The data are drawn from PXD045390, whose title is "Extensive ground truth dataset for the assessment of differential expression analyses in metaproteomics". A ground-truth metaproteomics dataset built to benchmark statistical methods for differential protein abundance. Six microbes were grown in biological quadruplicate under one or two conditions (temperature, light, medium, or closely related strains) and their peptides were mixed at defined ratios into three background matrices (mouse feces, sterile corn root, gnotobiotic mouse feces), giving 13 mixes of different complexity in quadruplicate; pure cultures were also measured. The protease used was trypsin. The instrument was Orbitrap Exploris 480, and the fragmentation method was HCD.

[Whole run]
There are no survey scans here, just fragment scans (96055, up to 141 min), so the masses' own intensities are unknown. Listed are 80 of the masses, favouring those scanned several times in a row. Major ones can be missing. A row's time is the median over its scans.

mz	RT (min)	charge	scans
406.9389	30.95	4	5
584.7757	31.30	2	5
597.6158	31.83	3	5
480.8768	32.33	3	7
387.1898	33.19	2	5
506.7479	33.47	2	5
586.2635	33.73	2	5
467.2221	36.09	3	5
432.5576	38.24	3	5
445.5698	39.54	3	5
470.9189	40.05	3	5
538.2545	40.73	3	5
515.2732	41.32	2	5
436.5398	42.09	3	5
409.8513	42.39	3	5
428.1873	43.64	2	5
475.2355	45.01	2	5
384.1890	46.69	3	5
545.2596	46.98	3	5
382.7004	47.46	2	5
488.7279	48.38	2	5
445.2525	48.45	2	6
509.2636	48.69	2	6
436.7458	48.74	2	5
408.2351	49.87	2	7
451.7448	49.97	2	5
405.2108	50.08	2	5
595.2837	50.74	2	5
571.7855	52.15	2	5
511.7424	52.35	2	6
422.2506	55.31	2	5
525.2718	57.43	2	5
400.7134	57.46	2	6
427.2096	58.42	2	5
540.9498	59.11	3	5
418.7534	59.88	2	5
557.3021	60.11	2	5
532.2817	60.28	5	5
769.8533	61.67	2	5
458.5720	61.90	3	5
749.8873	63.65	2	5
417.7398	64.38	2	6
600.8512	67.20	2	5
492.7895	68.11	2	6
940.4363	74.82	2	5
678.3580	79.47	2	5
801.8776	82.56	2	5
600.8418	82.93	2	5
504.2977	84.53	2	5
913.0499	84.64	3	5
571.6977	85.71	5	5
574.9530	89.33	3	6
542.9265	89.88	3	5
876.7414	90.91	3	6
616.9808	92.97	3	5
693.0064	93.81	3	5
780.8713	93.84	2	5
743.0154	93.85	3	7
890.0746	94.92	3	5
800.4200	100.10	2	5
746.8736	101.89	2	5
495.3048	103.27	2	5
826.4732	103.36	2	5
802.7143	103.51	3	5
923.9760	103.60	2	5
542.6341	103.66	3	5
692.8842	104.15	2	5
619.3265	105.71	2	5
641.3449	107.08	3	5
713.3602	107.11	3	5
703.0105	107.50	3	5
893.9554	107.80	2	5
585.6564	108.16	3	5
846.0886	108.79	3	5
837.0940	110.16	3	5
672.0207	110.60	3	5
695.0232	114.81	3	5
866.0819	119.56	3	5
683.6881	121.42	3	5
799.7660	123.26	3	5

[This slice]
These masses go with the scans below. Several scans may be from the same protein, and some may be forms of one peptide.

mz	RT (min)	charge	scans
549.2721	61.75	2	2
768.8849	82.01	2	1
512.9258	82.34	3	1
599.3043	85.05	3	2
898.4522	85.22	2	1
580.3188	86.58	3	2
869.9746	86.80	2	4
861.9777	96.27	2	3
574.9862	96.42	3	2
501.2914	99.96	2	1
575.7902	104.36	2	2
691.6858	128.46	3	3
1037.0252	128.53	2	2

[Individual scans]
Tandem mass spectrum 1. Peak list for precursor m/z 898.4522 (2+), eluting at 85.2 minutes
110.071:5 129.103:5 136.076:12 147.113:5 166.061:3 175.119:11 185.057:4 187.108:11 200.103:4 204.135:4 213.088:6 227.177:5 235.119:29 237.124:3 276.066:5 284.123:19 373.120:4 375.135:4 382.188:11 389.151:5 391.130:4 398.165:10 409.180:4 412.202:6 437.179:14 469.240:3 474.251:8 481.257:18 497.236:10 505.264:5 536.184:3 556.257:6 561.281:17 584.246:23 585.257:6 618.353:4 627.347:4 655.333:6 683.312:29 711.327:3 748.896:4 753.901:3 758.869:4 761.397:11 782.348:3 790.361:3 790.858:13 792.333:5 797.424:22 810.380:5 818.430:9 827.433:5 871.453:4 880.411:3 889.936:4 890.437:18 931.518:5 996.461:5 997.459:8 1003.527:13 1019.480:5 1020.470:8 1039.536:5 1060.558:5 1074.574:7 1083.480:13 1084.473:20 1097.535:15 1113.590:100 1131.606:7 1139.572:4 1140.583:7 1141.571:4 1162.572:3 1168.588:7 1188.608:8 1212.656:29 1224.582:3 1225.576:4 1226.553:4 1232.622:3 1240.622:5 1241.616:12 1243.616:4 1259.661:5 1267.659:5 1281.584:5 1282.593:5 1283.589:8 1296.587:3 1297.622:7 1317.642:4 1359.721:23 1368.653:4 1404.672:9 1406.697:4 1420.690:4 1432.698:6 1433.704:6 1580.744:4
Fragment ions: {"1113.59": "y10", "683.31": "b6", "1212.66": "y11", "1359.72": "y12", "584.25": "b5", "797.42": "y14++", "481.26": "int. PHFV", "437.18": "b4", "175.12": "y1", "382.19": "int. PHF", "110.07": "H immonium", "748.90": "y13++", "409.18": "a4", "889.94": "prec-NH3++", "185.06": "b2-H2O"}
Likeliest peptide: SDPHFVPEAAELTINR
Confidence: 90%
Protein: Valine--tRNA ligase (valS, Q1MHN6, Rhizobium johnstonii)

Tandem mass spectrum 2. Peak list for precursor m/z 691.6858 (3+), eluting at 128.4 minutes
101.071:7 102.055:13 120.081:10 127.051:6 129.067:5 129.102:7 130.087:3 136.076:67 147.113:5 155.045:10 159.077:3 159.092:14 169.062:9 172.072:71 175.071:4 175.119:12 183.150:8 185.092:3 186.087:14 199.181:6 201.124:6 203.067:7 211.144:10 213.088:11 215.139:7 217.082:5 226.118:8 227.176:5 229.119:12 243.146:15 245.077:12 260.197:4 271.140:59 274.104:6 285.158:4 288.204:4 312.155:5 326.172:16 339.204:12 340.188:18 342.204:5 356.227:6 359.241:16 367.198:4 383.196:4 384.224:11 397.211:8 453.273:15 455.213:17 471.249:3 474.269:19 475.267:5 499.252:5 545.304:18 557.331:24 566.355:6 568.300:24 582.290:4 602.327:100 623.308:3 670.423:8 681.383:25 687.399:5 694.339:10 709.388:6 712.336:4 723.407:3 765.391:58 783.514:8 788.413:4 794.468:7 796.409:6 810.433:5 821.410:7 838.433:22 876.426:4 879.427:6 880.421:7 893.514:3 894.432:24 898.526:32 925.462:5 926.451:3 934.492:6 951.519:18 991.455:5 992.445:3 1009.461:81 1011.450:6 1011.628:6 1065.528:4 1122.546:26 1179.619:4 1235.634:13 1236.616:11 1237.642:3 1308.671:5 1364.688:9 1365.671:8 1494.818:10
Fragment ions: {"602.33": "y6", "1009.46": "y9", "172.07": "b2", "136.08": "Y immonium", "271.14": "b3", "765.39": "y7", "1122.55": "y10", "681.38": "int. PLELID", "894.43": "y8", "838.43": "b8", "474.27": "y4", "340.19": "int. PLE", "951.52": "b9", "545.30": "y5", "455.21": "int. DPLE", "359.24": "y3", "326.17": "int. IDP", "243.15": "a3", "453.27": "int. PLEL", "1235.63": "y11", "102.06": "E immonium", "245.08": "int. DE", "229.12": "int. ID", "175.12": "y1", "213.09": "int. DP", "384.22": "b4", "155.05": "b2-NH3", "211.14": "int. PL", "183.15": "int. PL-CO", "821.41": "b8-NH3", "101.07": "int. GA-CO", "199.18": "int. LI-CO", "356.23": "a4", "566.36": "int. PLELI", "709.39": "b7", "201.12": "int. ID-CO", "934.49": "b9-NH3", "342.20": "int. LID", "499.25": "b5", "217.08": "int. DE-CO", "810.43": "a8", "1308.67": "b12", "227.18": "int. LI", "991.46": "y9-H2O", "129.07": "int. GA", "288.20": "y2", "383.20": "y7++", "876.43": "y8-H2O", "1179.62": "b11", "367.20": "b4-NH3", "471.25": "int. ELID", "185.09": "int. DP-CO"}
Likeliest peptide: GNVIDPLELIDEYGADALR
Confidence: 99%
Protein: Valine--tRNA ligase (valS, Q1MHN6, Rhizobium johnstonii)

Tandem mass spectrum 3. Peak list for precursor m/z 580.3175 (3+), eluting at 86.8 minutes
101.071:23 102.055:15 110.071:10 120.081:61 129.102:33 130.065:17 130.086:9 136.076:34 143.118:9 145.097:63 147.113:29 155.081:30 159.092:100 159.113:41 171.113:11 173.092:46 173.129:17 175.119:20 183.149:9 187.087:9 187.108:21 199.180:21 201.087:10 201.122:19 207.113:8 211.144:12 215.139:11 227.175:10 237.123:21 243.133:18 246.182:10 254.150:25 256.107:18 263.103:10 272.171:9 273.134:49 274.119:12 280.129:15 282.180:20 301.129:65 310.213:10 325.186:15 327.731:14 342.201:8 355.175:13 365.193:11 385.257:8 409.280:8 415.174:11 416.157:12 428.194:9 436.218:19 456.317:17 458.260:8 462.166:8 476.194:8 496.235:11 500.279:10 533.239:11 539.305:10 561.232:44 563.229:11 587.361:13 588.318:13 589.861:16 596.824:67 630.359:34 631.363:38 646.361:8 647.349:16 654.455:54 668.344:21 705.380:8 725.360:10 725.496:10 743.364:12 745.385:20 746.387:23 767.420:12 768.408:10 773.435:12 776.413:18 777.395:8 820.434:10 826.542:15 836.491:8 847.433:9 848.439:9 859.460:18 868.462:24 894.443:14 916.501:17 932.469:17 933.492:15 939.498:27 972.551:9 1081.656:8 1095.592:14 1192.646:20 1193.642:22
Fragment ions: {"654.46": "y6", "173.09": "a2", "561.23": "b5", "129.10": "y1-H2O", "147.11": "y1", "173.13": "y3++", "589.86": "y12++", "826.54": "y8", "102.06": "E immonium", "327.73": "y6++", "533.24": "a5", "246.18": "y2", "201.09": "b2", "725.50": "y7", "130.09": "y1-NH3", "462.17": "b4", "1081.66": "y11"}
Likeliest peptide: AEM(ox)NVPPSATAPLVVVK
Confidence: 99%
Protein: Valine--tRNA ligase (valS, Q1MHN6, Rhizobium johnstonii)
Likely co-fragmented peptide: TAWSVPGVATVENHIR (3+), giving y1 175.12, y4 539.31, y5 668.34, y6 767.42, y7 868.46, y8 939.50, y10 1095.59, y11 1192.65

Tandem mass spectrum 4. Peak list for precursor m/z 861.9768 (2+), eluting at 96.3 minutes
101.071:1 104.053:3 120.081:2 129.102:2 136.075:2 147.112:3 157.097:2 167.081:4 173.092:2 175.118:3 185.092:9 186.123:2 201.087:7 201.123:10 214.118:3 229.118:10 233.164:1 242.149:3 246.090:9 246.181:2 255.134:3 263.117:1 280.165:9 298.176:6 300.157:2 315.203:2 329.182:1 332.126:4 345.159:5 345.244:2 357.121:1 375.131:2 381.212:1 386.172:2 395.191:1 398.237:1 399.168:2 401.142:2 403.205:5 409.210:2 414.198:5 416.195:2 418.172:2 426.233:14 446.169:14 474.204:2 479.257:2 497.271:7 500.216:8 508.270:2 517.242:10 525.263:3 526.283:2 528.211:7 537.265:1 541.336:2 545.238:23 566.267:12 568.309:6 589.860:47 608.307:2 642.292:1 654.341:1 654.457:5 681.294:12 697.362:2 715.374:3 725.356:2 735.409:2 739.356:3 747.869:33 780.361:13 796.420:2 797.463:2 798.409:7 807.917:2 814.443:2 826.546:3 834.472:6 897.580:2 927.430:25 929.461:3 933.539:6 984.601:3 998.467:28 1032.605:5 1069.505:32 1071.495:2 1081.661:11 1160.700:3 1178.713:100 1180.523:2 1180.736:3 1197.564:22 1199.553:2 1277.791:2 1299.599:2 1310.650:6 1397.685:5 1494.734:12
Against scan 3, the neutral mass is about 15.99 Da lighter. The peaks in common include that scan's b2, y1, y2, y6, y8, y11 and y12++. Shifted by that mass: that scan's b4 to 446.17, b5 to 545.24.
Fragment ions: {"1178.71": "y12", "589.86": "y12++", "1069.51": "b11", "998.47": "b10", "545.24": "b5", "446.17": "b4", "1081.66": "y11", "517.24": "a5", "185.09": "int. PS", "246.09": "int. MN", "528.21": "b5-NH3", "201.09": "b2", "654.46": "y6", "345.16": "int. MNV", "332.13": "b3", "167.08": "int. PS-H2O", "525.26": "int. PPSATA", "739.36": "b7", "1160.70": "y12-H2O", "826.55": "y8", "984.60": "y10", "214.12": "int. NV", "104.05": "M immonium", "147.11": "y1", "157.10": "int. PS-CO", "541.34": "y11++", "186.12": "int. NV-CO", "1277.79": "y13", "375.13": "int. EMN", "129.10": "y1-H2O", "474.20": "int. EMNV", "345.24": "y3", "246.18": "y2", "897.58": "y9", "418.17": "a4", "173.09": "a2", "381.21": "int. VPPS", "357.12": "int. EMN-H2O", "642.29": "b6"}
Likeliest peptide: AEMNVPPSATAPLVVVK
Confidence: 99%
Protein: Valine--tRNA ligase (valS, Q1MHN6, Rhizobium johnstonii)
Likely co-fragmented peptide: VEPSLQAAFVDYGGNR (2+), giving y1 175.12, b2 229.12, y4 403.21, b5 526.28, y5 566.27, b6 654.34, y6 681.29, y7 780.36, b8 796.42, y8 927.43, y11 1197.56, y12 1310.65, y13 1397.69, y14 1494.73

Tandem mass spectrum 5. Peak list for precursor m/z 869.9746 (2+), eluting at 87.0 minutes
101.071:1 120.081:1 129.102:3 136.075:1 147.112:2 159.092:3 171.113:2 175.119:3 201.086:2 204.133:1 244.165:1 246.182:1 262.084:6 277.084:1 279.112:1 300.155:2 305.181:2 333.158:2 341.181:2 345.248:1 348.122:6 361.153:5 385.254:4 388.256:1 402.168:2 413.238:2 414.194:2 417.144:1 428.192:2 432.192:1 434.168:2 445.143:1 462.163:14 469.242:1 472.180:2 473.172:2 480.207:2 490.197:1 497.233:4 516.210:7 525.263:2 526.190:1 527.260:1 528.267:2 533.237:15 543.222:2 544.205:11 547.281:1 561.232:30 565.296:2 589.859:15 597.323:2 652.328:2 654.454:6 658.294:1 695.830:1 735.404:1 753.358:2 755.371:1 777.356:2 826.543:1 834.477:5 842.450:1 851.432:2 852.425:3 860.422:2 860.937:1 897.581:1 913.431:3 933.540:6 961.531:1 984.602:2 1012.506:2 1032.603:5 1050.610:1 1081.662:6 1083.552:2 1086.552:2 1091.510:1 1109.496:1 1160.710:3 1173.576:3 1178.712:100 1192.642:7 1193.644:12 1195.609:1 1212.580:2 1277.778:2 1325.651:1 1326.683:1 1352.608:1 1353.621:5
Same neutral mass as scan 3, at another charge and at about the same time. Recurring here: that scan's b4, b5, y1, y2, y6, y8, y11 and y12++.
Fragment ions: {"1178.71": "y12", "561.23": "b5", "533.24": "a5", "589.86": "y12++", "462.16": "b4", "544.21": "b5-NH3", "348.12": "b3", "262.08": "int. M(ox)N", "1081.66": "y11", "654.45": "y6", "361.15": "int. M(ox)NV", "497.23": "b5-CH4SO", "1160.71": "y12-H2O", "129.10": "y1-H2O", "984.60": "y10", "147.11": "y1", "1277.78": "y13", "525.26": "int. PPSATA", "201.09": "b2", "543.22": "b5-H2O", "341.18": "int. ATAP", "434.17": "a4", "826.54": "y8", "345.25": "y3", "490.20": "int. EM(ox)NV", "246.18": "y2", "445.14": "b4-NH3", "658.29": "b6", "277.08": "int. EM(ox)", "897.58": "y9"}
Likeliest peptide: AEM(ox)NVPPSATAPLVVVK
Confidence: 99%
Protein: Valine--tRNA ligase (valS, Q1MHN6, Rhizobium johnstonii)

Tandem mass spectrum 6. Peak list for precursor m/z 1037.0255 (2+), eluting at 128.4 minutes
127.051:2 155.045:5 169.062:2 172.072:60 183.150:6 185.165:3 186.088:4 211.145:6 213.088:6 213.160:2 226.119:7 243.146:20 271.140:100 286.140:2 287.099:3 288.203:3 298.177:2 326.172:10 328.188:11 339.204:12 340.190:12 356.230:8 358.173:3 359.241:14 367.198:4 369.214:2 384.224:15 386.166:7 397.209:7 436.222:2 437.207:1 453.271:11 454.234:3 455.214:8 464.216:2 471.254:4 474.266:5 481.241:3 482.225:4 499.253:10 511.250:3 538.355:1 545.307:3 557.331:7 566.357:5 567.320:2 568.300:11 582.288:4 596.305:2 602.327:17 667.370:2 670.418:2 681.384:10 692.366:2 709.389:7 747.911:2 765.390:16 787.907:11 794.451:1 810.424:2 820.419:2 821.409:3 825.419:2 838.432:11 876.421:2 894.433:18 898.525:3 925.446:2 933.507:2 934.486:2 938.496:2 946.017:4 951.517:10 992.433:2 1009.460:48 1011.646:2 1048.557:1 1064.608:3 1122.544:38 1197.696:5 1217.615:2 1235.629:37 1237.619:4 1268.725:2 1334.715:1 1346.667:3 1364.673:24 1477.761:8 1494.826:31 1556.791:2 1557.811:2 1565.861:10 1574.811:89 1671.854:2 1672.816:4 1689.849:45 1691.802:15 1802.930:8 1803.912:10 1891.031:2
The same neutral mass as scan 2, in a different charge state and at about the same time. Recurring here: that scan's y4, y5, y6, y7, y8, y9, y10 and y11.
Fragment ions: {"271.14": "b3", "1574.81": "y14", "172.07": "b2", "1009.46": "y9", "1689.85": "y15", "1122.54": "y10", "1235.63": "y11", "1364.67": "y12", "243.15": "a3", "894.43": "y8", "602.33": "y6", "765.39": "y7", "384.22": "b4", "359.24": "y3", "340.19": "int. PLE", "328.19": "int. VID", "787.91": "y14++", "453.27": "int. PLEL", "838.43": "b8", "326.17": "int. IDP", "499.25": "b5", "681.38": "int. PLELID", "951.52": "b9", "1802.93": "y16", "1477.76": "y13", "455.21": "int. DPLE", "356.23": "a4", "709.39": "b7", "211.15": "int. PL", "213.09": "int. DP", "183.15": "int. PL-CO", "155.05": "b2-NH3", "474.27": "y4", "566.36": "int. PLELI", "482.23": "b5-NH3", "471.25": "a5", "367.20": "b4-NH3", "1672.82": "y15-NH3", "185.17": "int. VI-CO", "1064.61": "b10", "545.31": "y5", "1346.67": "y12-H2O", "288.20": "y2", "481.24": "b5-H2O", "821.41": "b8-NH3", "876.42": "y8-H2O", "934.49": "b9-NH3", "820.42": "b8-H2O", "596.31": "b6", "933.51": "b9-H2O", "1556.79": "y14-H2O", "992.43": "y9-NH3", "213.16": "int. VI", "692.37": "b7-NH3", "1217.62": "y11-H2O"}
Likeliest peptide: GNVIDPLELIDEYGADALR
Confidence: 99%
Protein: Valine--tRNA ligase (valS, Q1MHN6, Rhizobium johnstonii)

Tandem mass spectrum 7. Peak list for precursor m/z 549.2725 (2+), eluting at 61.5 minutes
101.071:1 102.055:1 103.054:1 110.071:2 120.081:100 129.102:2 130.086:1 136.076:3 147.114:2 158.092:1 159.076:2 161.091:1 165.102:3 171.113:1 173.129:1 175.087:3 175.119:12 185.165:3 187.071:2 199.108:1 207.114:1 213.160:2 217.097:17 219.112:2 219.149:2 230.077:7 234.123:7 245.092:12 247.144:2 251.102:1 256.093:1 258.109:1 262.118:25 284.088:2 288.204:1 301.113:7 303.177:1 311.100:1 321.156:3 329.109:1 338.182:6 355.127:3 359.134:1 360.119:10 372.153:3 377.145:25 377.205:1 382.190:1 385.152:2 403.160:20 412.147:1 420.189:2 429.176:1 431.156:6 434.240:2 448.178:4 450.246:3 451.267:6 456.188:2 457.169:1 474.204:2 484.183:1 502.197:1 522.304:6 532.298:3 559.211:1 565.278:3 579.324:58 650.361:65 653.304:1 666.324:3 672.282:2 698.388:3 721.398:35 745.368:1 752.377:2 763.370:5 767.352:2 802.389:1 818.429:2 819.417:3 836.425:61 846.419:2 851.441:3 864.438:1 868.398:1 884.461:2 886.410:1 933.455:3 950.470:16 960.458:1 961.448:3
Fragment ions: {"120.08": "F immonium", "650.36": "y6", "836.43": "y8", "579.32": "y5", "721.40": "y7", "377.15": "b3", "262.12": "b2", "950.47": "y9", "245.09": "b2-NH3", "175.12": "y1", "360.12": "b3-NH3", "230.08": "int. ND", "234.12": "a2", "301.11": "int. NDA", "451.27": "y3", "522.30": "y4", "431.16": "b4-NH3", "338.18": "y2", "448.18": "b4", "321.16": "y2-NH3", "136.08": "Y immonium", "372.15": "int. NDAA", "187.07": "int. DA", "159.08": "int. DA-CO", "434.24": "y3-NH3", "420.19": "a4", "258.11": "int. DAA", "359.13": "b3-H2O", "158.09": "y1-NH3", "502.20": "b5-NH3", "559.21": "b6-NH3"}
Likeliest peptide: FNDAAGALYR
Confidence: 99%
Protein: Valine--tRNA ligase (valS, Q1MHN6, Rhizobium johnstonii)
Likely co-fragmented peptide: TSQMHSITPTDFAGR (3+), giving y3 303.18, y4 450.25, y6 666.32, y7 763.37, b8 886.41

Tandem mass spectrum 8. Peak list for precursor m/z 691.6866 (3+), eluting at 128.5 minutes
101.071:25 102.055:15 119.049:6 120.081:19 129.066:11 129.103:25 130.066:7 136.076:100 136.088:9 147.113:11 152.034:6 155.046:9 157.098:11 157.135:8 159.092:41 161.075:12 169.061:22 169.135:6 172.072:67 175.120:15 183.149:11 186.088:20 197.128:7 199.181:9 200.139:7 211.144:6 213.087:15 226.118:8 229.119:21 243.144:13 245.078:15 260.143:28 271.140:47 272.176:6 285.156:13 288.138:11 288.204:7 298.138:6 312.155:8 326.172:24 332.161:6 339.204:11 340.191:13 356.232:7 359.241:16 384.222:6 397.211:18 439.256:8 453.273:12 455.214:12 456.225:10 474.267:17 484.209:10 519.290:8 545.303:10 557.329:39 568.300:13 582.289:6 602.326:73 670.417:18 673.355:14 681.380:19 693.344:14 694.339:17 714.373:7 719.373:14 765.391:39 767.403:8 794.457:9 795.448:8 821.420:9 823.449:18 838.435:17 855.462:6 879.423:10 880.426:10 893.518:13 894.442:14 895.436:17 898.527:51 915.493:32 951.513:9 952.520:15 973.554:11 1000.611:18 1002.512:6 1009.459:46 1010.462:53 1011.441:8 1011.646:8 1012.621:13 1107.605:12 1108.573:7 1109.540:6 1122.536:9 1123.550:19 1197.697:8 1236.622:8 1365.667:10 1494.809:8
Same neutral mass as scan 6, at another charge and at about the same time. The peaks in common include that scan's y3, y4, y5, y6, y7, y8, y9 and y10.
Fragment ions: {"136.08": "Y immonium", "602.33": "y6", "172.07": "b2", "1010.46": "y9 13C", "271.14": "b3", "1009.46": "y9", "765.39": "y7", "326.17": "int. IDP", "681.38": "int. PLELID", "474.27": "y4", "838.44": "b8", "359.24": "y3", "175.12": "y1", "102.06": "E immonium", "894.44": "y8", "243.14": "a3", "453.27": "int. PLEL", "455.21": "int. DPLE", "545.30": "y5", "155.05": "b2-NH3", "951.51": "b9", "1122.54": "y10", "439.26": "int. IDPL", "356.23": "a4", "288.20": "y2", "384.22": "b4"}
Likeliest peptide: GNVIDPLELIDEYGADALR
Confidence: 99%
Protein: Valine--tRNA ligase (valS, Q1MHN6, Rhizobium johnstonii)

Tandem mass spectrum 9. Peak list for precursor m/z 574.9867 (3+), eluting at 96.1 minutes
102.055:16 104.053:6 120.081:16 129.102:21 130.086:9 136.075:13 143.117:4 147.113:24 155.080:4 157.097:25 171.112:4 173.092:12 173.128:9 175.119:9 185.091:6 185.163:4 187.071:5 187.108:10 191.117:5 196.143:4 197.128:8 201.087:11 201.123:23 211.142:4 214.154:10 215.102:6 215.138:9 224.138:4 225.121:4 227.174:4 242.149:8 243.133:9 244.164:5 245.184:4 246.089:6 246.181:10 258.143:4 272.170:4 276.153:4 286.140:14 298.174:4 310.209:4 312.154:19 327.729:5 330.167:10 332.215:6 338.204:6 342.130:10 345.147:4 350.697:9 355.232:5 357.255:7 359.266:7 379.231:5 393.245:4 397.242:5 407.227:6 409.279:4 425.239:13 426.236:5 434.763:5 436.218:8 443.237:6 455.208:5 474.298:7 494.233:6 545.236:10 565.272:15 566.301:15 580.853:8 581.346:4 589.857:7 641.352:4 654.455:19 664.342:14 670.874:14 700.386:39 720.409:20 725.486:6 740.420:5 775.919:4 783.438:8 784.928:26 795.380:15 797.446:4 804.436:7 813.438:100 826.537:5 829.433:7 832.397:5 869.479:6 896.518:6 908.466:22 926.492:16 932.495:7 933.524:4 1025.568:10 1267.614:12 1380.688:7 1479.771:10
Same neutral mass as scan 4, at another charge and at about the same time. The peaks in common include that scan's b2, b5, y1, y2, y6, y8 and y12++.
Fragment ions: {"147.11": "y1", "129.10": "y1-H2O", "654.46": "y6", "102.06": "E immonium", "173.09": "a2", "201.09": "b2", "545.24": "b5", "246.18": "y2", "130.09": "y1-NH3", "173.13": "y3++", "580.85": "y12-H2O++", "589.86": "y12++", "104.05": "M immonium", "725.49": "y7", "327.73": "y6++", "826.54": "y8", "581.35": "y12-NH3++"}
Likeliest peptide: AEMNVPPSATAPLVVVK
Confidence: 90%
Protein: Valine--tRNA ligase (valS, Q1MHN6, Rhizobium johnstonii)
Likely co-fragmented peptide: VGEVLRELEPEDLVK (3+), giving b2 157.10, b3 286.14, y3 359.27, y6 700.39, b7 783.44, y7 829.43, b8 896.52, b13 1479.77

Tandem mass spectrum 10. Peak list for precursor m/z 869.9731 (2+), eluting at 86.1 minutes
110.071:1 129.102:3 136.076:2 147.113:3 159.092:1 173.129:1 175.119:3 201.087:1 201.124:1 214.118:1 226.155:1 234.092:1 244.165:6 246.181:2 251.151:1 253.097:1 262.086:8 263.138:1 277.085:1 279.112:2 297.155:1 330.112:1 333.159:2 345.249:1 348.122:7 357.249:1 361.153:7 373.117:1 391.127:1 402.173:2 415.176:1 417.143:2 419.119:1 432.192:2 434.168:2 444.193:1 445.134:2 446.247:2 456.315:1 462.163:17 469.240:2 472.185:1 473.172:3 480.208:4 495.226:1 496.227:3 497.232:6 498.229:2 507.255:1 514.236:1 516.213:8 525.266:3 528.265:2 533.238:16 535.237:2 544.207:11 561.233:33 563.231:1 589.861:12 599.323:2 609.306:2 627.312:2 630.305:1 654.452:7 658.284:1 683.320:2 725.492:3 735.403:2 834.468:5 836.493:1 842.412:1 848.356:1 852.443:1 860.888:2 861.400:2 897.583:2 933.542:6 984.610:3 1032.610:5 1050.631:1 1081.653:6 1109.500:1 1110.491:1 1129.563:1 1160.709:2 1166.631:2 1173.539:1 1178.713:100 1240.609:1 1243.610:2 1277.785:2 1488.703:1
The same neutral mass as scan 3, in a different charge state. The peaks in common include that scan's b4, b5, y1, y2, y6, y7, y11 and y12++.
Fragment ions: {"1178.71": "y12", "561.23": "b5", "462.16": "b4", "533.24": "a5", "589.86": "y12++", "544.21": "b5-NH3", "262.09": "int. M(ox)N", "361.15": "int. M(ox)NV", "348.12": "b3", "654.45": "y6", "497.23": "b5-CH4SO", "1081.65": "y11", "129.10": "y1-H2O", "984.61": "y10", "147.11": "y1", "725.49": "y7", "525.27": "int. PPSATA", "246.18": "y2", "897.58": "y9", "1160.71": "y12-H2O", "445.13": "b4-NH3", "434.17": "a4", "1277.79": "y13", "345.25": "y3", "201.09": "b2", "277.09": "int. EM(ox)", "391.13": "int. EM(ox)N", "658.28": "b6", "330.11": "b3-H2O", "214.12": "int. NV", "234.09": "int. M(ox)N-CO", "373.12": "int. EM(ox)N-H2O"}
Likeliest peptide: AEM(ox)NVPPSATAPLVVVK
Confidence: 99%
Protein: Valine--tRNA ligase (valS, Q1MHN6, Rhizobium johnstonii)

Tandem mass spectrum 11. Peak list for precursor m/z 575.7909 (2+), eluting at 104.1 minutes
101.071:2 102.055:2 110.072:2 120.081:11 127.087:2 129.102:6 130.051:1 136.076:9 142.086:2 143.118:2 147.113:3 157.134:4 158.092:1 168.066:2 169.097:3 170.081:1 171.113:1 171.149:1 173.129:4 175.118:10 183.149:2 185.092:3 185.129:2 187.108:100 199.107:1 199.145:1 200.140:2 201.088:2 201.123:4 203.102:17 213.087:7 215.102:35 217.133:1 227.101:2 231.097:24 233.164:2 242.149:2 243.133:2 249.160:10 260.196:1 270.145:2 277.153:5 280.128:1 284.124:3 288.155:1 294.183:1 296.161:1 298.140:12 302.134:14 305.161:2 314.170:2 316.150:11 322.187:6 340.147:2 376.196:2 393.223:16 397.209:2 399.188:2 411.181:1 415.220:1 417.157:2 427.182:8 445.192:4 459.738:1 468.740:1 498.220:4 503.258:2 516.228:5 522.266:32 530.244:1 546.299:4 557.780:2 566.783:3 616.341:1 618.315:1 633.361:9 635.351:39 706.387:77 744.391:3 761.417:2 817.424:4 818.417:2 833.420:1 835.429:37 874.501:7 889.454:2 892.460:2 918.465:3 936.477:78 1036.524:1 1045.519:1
Fragment ions: {"187.11": "a2", "936.48": "y8", "706.39": "y6", "635.35": "y5", "835.43": "y7", "215.10": "b2", "522.27": "y4", "231.10": "int. TE", "203.10": "int. TE-CO", "393.22": "y3", "302.13": "int. TEA", "298.14": "b3-H2O", "120.08": "F immonium", "316.15": "b3", "175.12": "y1", "427.18": "b4-H2O", "213.09": "int. TE-H2O", "322.19": "y2", "516.23": "b5", "201.12": "int. VT", "157.13": "int. AL-CO", "173.13": "int. VT-CO", "445.19": "b4", "817.42": "y7-H2O", "498.22": "b5-H2O", "566.78": "prec-H2O++", "918.47": "y8-H2O", "284.12": "int. TEA-H2O", "102.06": "E immonium", "314.17": "int. EAL", "243.13": "int. LE", "305.16": "y2-NH3", "185.13": "int. AL", "376.20": "y3-NH3", "201.09": "int. EA", "415.22": "int. TEAL", "288.16": "a3", "459.74": "y8-H2O++", "158.09": "y1-NH3", "468.74": "y8++", "296.16": "int. EAL-H2O"}
Likeliest peptide: DVTEALEAFR
Confidence: 99%
Protein: Valine--tRNA ligase (valS, Q1MHN6, Rhizobium johnstonii)

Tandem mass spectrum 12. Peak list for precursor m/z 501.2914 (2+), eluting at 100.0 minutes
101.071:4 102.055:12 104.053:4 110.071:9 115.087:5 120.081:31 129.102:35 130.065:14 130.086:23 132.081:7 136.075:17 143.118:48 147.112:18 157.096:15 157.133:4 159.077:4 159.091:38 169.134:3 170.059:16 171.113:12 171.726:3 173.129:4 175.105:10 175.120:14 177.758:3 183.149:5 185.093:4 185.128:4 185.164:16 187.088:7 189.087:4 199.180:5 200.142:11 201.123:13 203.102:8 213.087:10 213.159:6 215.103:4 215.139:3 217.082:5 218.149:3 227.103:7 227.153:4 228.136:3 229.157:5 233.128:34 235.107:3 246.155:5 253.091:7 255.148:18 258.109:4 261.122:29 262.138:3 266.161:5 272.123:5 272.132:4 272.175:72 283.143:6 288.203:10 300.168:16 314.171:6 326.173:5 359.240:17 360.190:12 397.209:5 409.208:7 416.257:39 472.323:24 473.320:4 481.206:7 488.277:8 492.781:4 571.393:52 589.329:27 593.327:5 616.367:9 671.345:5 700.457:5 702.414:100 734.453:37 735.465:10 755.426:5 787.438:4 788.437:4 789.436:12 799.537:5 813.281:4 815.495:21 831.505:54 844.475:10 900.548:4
Fragment ions: {"702.41": "y6", "272.18": "a2", "159.09": "W immonium", "589.33": "y5", "815.50": "y7", "359.24": "y3", "300.17": "b2", "175.12": "y1", "102.06": "E immonium", "488.28": "y4", "314.17": "int. ELA", "246.16": "y2", "492.78": "prec-NH3++"}
Likeliest peptide: WILTELAR
Confidence: 99%
Protein: Valine--tRNA ligase (valS, Q1MHN6, Rhizobium johnstonii)

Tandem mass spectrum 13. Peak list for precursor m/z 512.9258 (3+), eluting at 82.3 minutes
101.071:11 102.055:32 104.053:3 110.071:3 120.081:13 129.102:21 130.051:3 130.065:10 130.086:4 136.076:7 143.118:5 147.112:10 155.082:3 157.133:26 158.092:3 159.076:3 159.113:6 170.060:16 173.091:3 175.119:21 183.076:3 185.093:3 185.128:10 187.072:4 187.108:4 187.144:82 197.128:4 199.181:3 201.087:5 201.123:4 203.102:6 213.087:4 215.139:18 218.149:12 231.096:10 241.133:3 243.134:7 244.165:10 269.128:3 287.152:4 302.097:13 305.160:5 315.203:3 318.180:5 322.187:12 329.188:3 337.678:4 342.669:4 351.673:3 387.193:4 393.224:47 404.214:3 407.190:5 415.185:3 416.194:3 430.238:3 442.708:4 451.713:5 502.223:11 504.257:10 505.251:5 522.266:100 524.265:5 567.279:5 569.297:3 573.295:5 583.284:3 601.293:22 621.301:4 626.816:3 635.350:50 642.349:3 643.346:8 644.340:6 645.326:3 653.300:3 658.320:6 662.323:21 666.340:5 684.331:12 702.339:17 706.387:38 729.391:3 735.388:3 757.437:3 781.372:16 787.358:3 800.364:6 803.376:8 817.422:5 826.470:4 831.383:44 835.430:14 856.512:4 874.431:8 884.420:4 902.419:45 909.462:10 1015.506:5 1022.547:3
Relative to scan 11, the neutral mass is about 386.19 Da heavier. The peaks in common include that scan's y1, y2, y3, y4, y5, y6 and y7. Moved by the same mass: that scan's b2 to 601.29 (b5 here), b3 to 702.34 (b6 here), b4 to 831.38 (b7 here), b5 to 902.42 (b8 here).
Fragment ions: {"522.27": "y4", "635.35": "y5", "393.22": "y3", "902.42": "b8", "831.38": "b7", "706.39": "y6", "102.06": "E immonium", "157.13": "int. AL-CO", "601.29": "b5", "175.12": "y1", "702.34": "b6", "835.43": "y7", "120.08": "F immonium", "322.19": "y2", "684.33": "b6-H2O", "502.22": "b4", "185.13": "int. AL", "504.26": "y4-H2O", "231.10": "b2", "243.13": "int. LE", "203.10": "a2", "305.16": "y2-NH3", "318.18": "y5++", "1015.51": "b9", "201.09": "int. EA", "573.30": "a5", "451.71": "b8++", "407.19": "b7-H2O++", "567.28": "y10-NH3++", "817.42": "y7-H2O", "442.71": "b8-H2O++", "201.12": "int. VT", "342.67": "b6-H2O++", "213.09": "b2-H2O", "583.28": "b5-H2O", "645.33": "y11-NH3++", "416.19": "b7++", "183.08": "int. EA-H2O", "158.09": "y1-NH3", "351.67": "b6++", "173.09": "int. EA-CO"}
Likeliest peptide: TERDVTEALEAFR
Confidence: 99%
Protein: Valine--tRNA ligase (valS, Q1MHN6, Rhizobium johnstonii)
Likely co-fragmented peptide: TIADDIKDVYGEAK (3+), giving y1 147.11, b2 215.14, y2 218.15, y4 404.21, y6 666.34, y7 781.37, y8 909.46, y9 1022.55

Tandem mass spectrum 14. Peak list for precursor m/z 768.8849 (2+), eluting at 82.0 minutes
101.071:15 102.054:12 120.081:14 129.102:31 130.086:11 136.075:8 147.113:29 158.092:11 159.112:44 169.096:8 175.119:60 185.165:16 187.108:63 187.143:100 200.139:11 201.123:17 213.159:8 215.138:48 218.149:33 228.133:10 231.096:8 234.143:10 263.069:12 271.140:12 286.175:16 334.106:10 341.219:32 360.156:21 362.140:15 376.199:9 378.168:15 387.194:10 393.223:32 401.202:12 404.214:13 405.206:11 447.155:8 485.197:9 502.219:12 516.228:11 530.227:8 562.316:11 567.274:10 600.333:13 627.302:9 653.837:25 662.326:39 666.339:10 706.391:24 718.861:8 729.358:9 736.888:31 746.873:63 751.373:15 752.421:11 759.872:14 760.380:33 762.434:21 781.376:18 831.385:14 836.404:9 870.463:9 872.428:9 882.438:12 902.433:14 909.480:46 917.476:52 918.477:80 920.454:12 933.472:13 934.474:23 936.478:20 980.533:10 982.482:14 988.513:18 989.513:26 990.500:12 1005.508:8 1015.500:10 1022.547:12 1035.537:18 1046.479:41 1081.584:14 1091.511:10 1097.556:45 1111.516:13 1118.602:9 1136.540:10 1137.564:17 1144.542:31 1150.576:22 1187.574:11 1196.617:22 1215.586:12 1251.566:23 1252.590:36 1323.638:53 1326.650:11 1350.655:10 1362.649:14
The same neutral mass as scan 13, at another charge and at about the same time. Recurring here: scan 13's b2, b4, b7, b8, b9, y1, y3 and y6.
Fragment ions: {"918.48": "y8-H2O", "175.12": "y1", "760.38": "prec-NH3++", "393.22": "y3", "1144.54": "b10", "653.84": "y11++", "706.39": "y6", "1150.58": "y10", "936.48": "y8", "1035.54": "y9", "120.08": "F immonium", "759.87": "prec-H2O++", "902.43": "b8", "831.39": "b7", "1362.65": "b12", "502.22": "b4", "1215.59": "b11", "102.05": "E immonium", "158.09": "y1-NH3", "387.19": "b3", "1015.50": "b9", "567.27": "y10-NH3++", "485.20": "b4-NH3", "376.20": "y3-NH3", "231.10": "b2"}
Likeliest peptide: TERDVTEALEAFR
Confidence: 99%
Protein: Valine--tRNA ligase (valS, Q1MHN6, Rhizobium johnstonii)
Likely co-fragmented peptide: TIADDIKDVYGEAK (2+), giving y1 147.11, b2 215.14, y2 218.15, b3 286.18, b4 401.20, y4 404.21, b5 516.23, y6 666.34, b8 872.43, y9 1022.55, y12 1323.64

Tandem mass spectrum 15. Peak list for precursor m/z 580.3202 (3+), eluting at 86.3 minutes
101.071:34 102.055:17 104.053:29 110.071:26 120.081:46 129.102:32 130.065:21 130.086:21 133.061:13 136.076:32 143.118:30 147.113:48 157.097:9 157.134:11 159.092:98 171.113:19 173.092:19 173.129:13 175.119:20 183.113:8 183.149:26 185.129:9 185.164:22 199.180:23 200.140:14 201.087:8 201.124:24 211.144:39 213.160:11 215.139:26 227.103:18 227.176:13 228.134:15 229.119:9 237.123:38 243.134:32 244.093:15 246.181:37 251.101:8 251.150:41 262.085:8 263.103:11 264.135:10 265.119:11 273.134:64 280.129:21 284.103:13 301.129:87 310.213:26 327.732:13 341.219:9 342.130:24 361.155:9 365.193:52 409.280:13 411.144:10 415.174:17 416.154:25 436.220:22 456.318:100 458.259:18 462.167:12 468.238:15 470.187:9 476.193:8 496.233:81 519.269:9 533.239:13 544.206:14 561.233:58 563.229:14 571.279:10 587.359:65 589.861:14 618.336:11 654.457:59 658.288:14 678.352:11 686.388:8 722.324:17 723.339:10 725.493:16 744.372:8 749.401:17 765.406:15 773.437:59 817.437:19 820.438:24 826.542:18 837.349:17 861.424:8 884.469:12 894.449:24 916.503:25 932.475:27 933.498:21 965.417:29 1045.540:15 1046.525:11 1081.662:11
Same neutral mass as scan 5, in a different charge state. Recurring here: that scan's b5, b6, y1, y2, y6, y8, y11 and y12++.
Fragment ions: {"654.46": "y6", "561.23": "b5", "147.11": "y1", "246.18": "y2", "129.10": "y1-H2O", "104.05": "M immonium", "130.09": "y1-NH3", "173.09": "a2", "826.54": "y8", "102.06": "E immonium", "725.49": "y7", "658.29": "b6", "544.21": "b5-NH3", "589.86": "y12++", "173.13": "y3++", "327.73": "y6++", "533.24": "a5", "462.17": "b4", "1081.66": "y11", "201.09": "b2"}
Likeliest peptide: AEM(ox)NVPPSATAPLVVVK
Confidence: 99%
Protein: Valine--tRNA ligase (valS, Q1MHN6, Rhizobium johnstonii)
Likely co-fragmented peptide: LHNMPEDQWMPIVK (3+), giving b2 251.15, b3 365.19, y4 456.32, b4 496.23, y5 587.36, y6 773.44, b8 965.42

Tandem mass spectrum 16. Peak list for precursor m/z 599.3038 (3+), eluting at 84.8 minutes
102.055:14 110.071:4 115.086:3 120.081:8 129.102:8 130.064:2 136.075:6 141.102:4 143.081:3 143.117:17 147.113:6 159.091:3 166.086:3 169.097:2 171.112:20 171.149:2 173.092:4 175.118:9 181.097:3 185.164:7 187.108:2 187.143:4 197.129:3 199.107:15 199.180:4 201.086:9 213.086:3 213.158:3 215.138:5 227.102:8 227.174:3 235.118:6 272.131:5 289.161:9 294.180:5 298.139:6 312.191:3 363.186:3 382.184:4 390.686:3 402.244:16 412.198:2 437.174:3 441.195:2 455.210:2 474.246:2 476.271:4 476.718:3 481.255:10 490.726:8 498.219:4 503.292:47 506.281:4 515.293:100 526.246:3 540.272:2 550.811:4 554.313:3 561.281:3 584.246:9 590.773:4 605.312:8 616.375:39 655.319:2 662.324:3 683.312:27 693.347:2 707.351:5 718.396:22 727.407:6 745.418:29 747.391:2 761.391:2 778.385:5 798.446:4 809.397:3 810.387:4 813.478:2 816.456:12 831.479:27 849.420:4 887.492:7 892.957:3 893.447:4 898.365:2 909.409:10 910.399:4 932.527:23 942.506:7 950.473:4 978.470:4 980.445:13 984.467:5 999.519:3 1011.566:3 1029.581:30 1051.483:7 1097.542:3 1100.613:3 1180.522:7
Same neutral mass as scan 1, at another charge and at about the same time. Recurring here: scan 1's b4, b5, b6 and y1.
Fragment ions: {"503.29": "y4", "616.38": "y5", "745.42": "y6", "683.31": "b6", "402.24": "y3", "102.06": "E immonium", "980.45": "b9", "816.46": "y7", "481.26": "int. PHFV", "909.41": "b8", "175.12": "y1", "584.25": "b5", "289.16": "y2", "490.73": "b9++", "120.08": "F immonium", "1051.48": "b10", "887.49": "y8", "1180.52": "b11", "298.14": "int. PEA", "727.41": "y6-H2O", "707.35": "int. PHFVPE", "272.13": "y2-NH3", "382.18": "int. PHF", "798.45": "y7-H2O", "110.07": "H immonium", "498.22": "int. PEAAE", "526.25": "b10++", "437.17": "b4", "390.69": "b7++", "655.32": "a6", "455.21": "b8++"}
Likeliest peptide: SDPHFVPEAAELTINR
Confidence: 99%
Protein: Valine--tRNA ligase (valS, Q1MHN6, Rhizobium johnstonii)

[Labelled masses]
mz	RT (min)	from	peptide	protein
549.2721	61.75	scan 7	FNDAAGALYR	valS
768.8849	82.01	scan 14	TERDVTEALEAFR	valS
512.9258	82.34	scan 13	TERDVTEALEAFR	valS
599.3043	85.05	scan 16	SDPHFVPEAAELTINR	valS
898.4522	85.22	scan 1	SDPHFVPEAAELTINR	valS
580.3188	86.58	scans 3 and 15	AEM(ox)NVPPSATAPLVVVK	valS
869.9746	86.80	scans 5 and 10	AEM(ox)NVPPSATAPLVVVK	valS
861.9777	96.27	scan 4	AEMNVPPSATAPLVVVK	valS
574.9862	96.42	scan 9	AEMNVPPSATAPLVVVK	valS
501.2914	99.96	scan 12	WILTELAR	valS
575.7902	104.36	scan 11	DVTEALEAFR	valS
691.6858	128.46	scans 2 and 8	GNVIDPLELIDEYGADALR	valS
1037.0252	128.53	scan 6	GNVIDPLELIDEYGADALR	valS

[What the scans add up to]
- Scans 1, 2, 3, 4, 5, 6, 7, 8, 9, 10, 11, 12, 13, 14, 15 and 16: 7 peptides of Valine--tRNA ligase (valS, Q1MHN6, Rhizobium johnstonii). These scans cover residues 597-615, 659-705 and 809-825 of its 947 residues.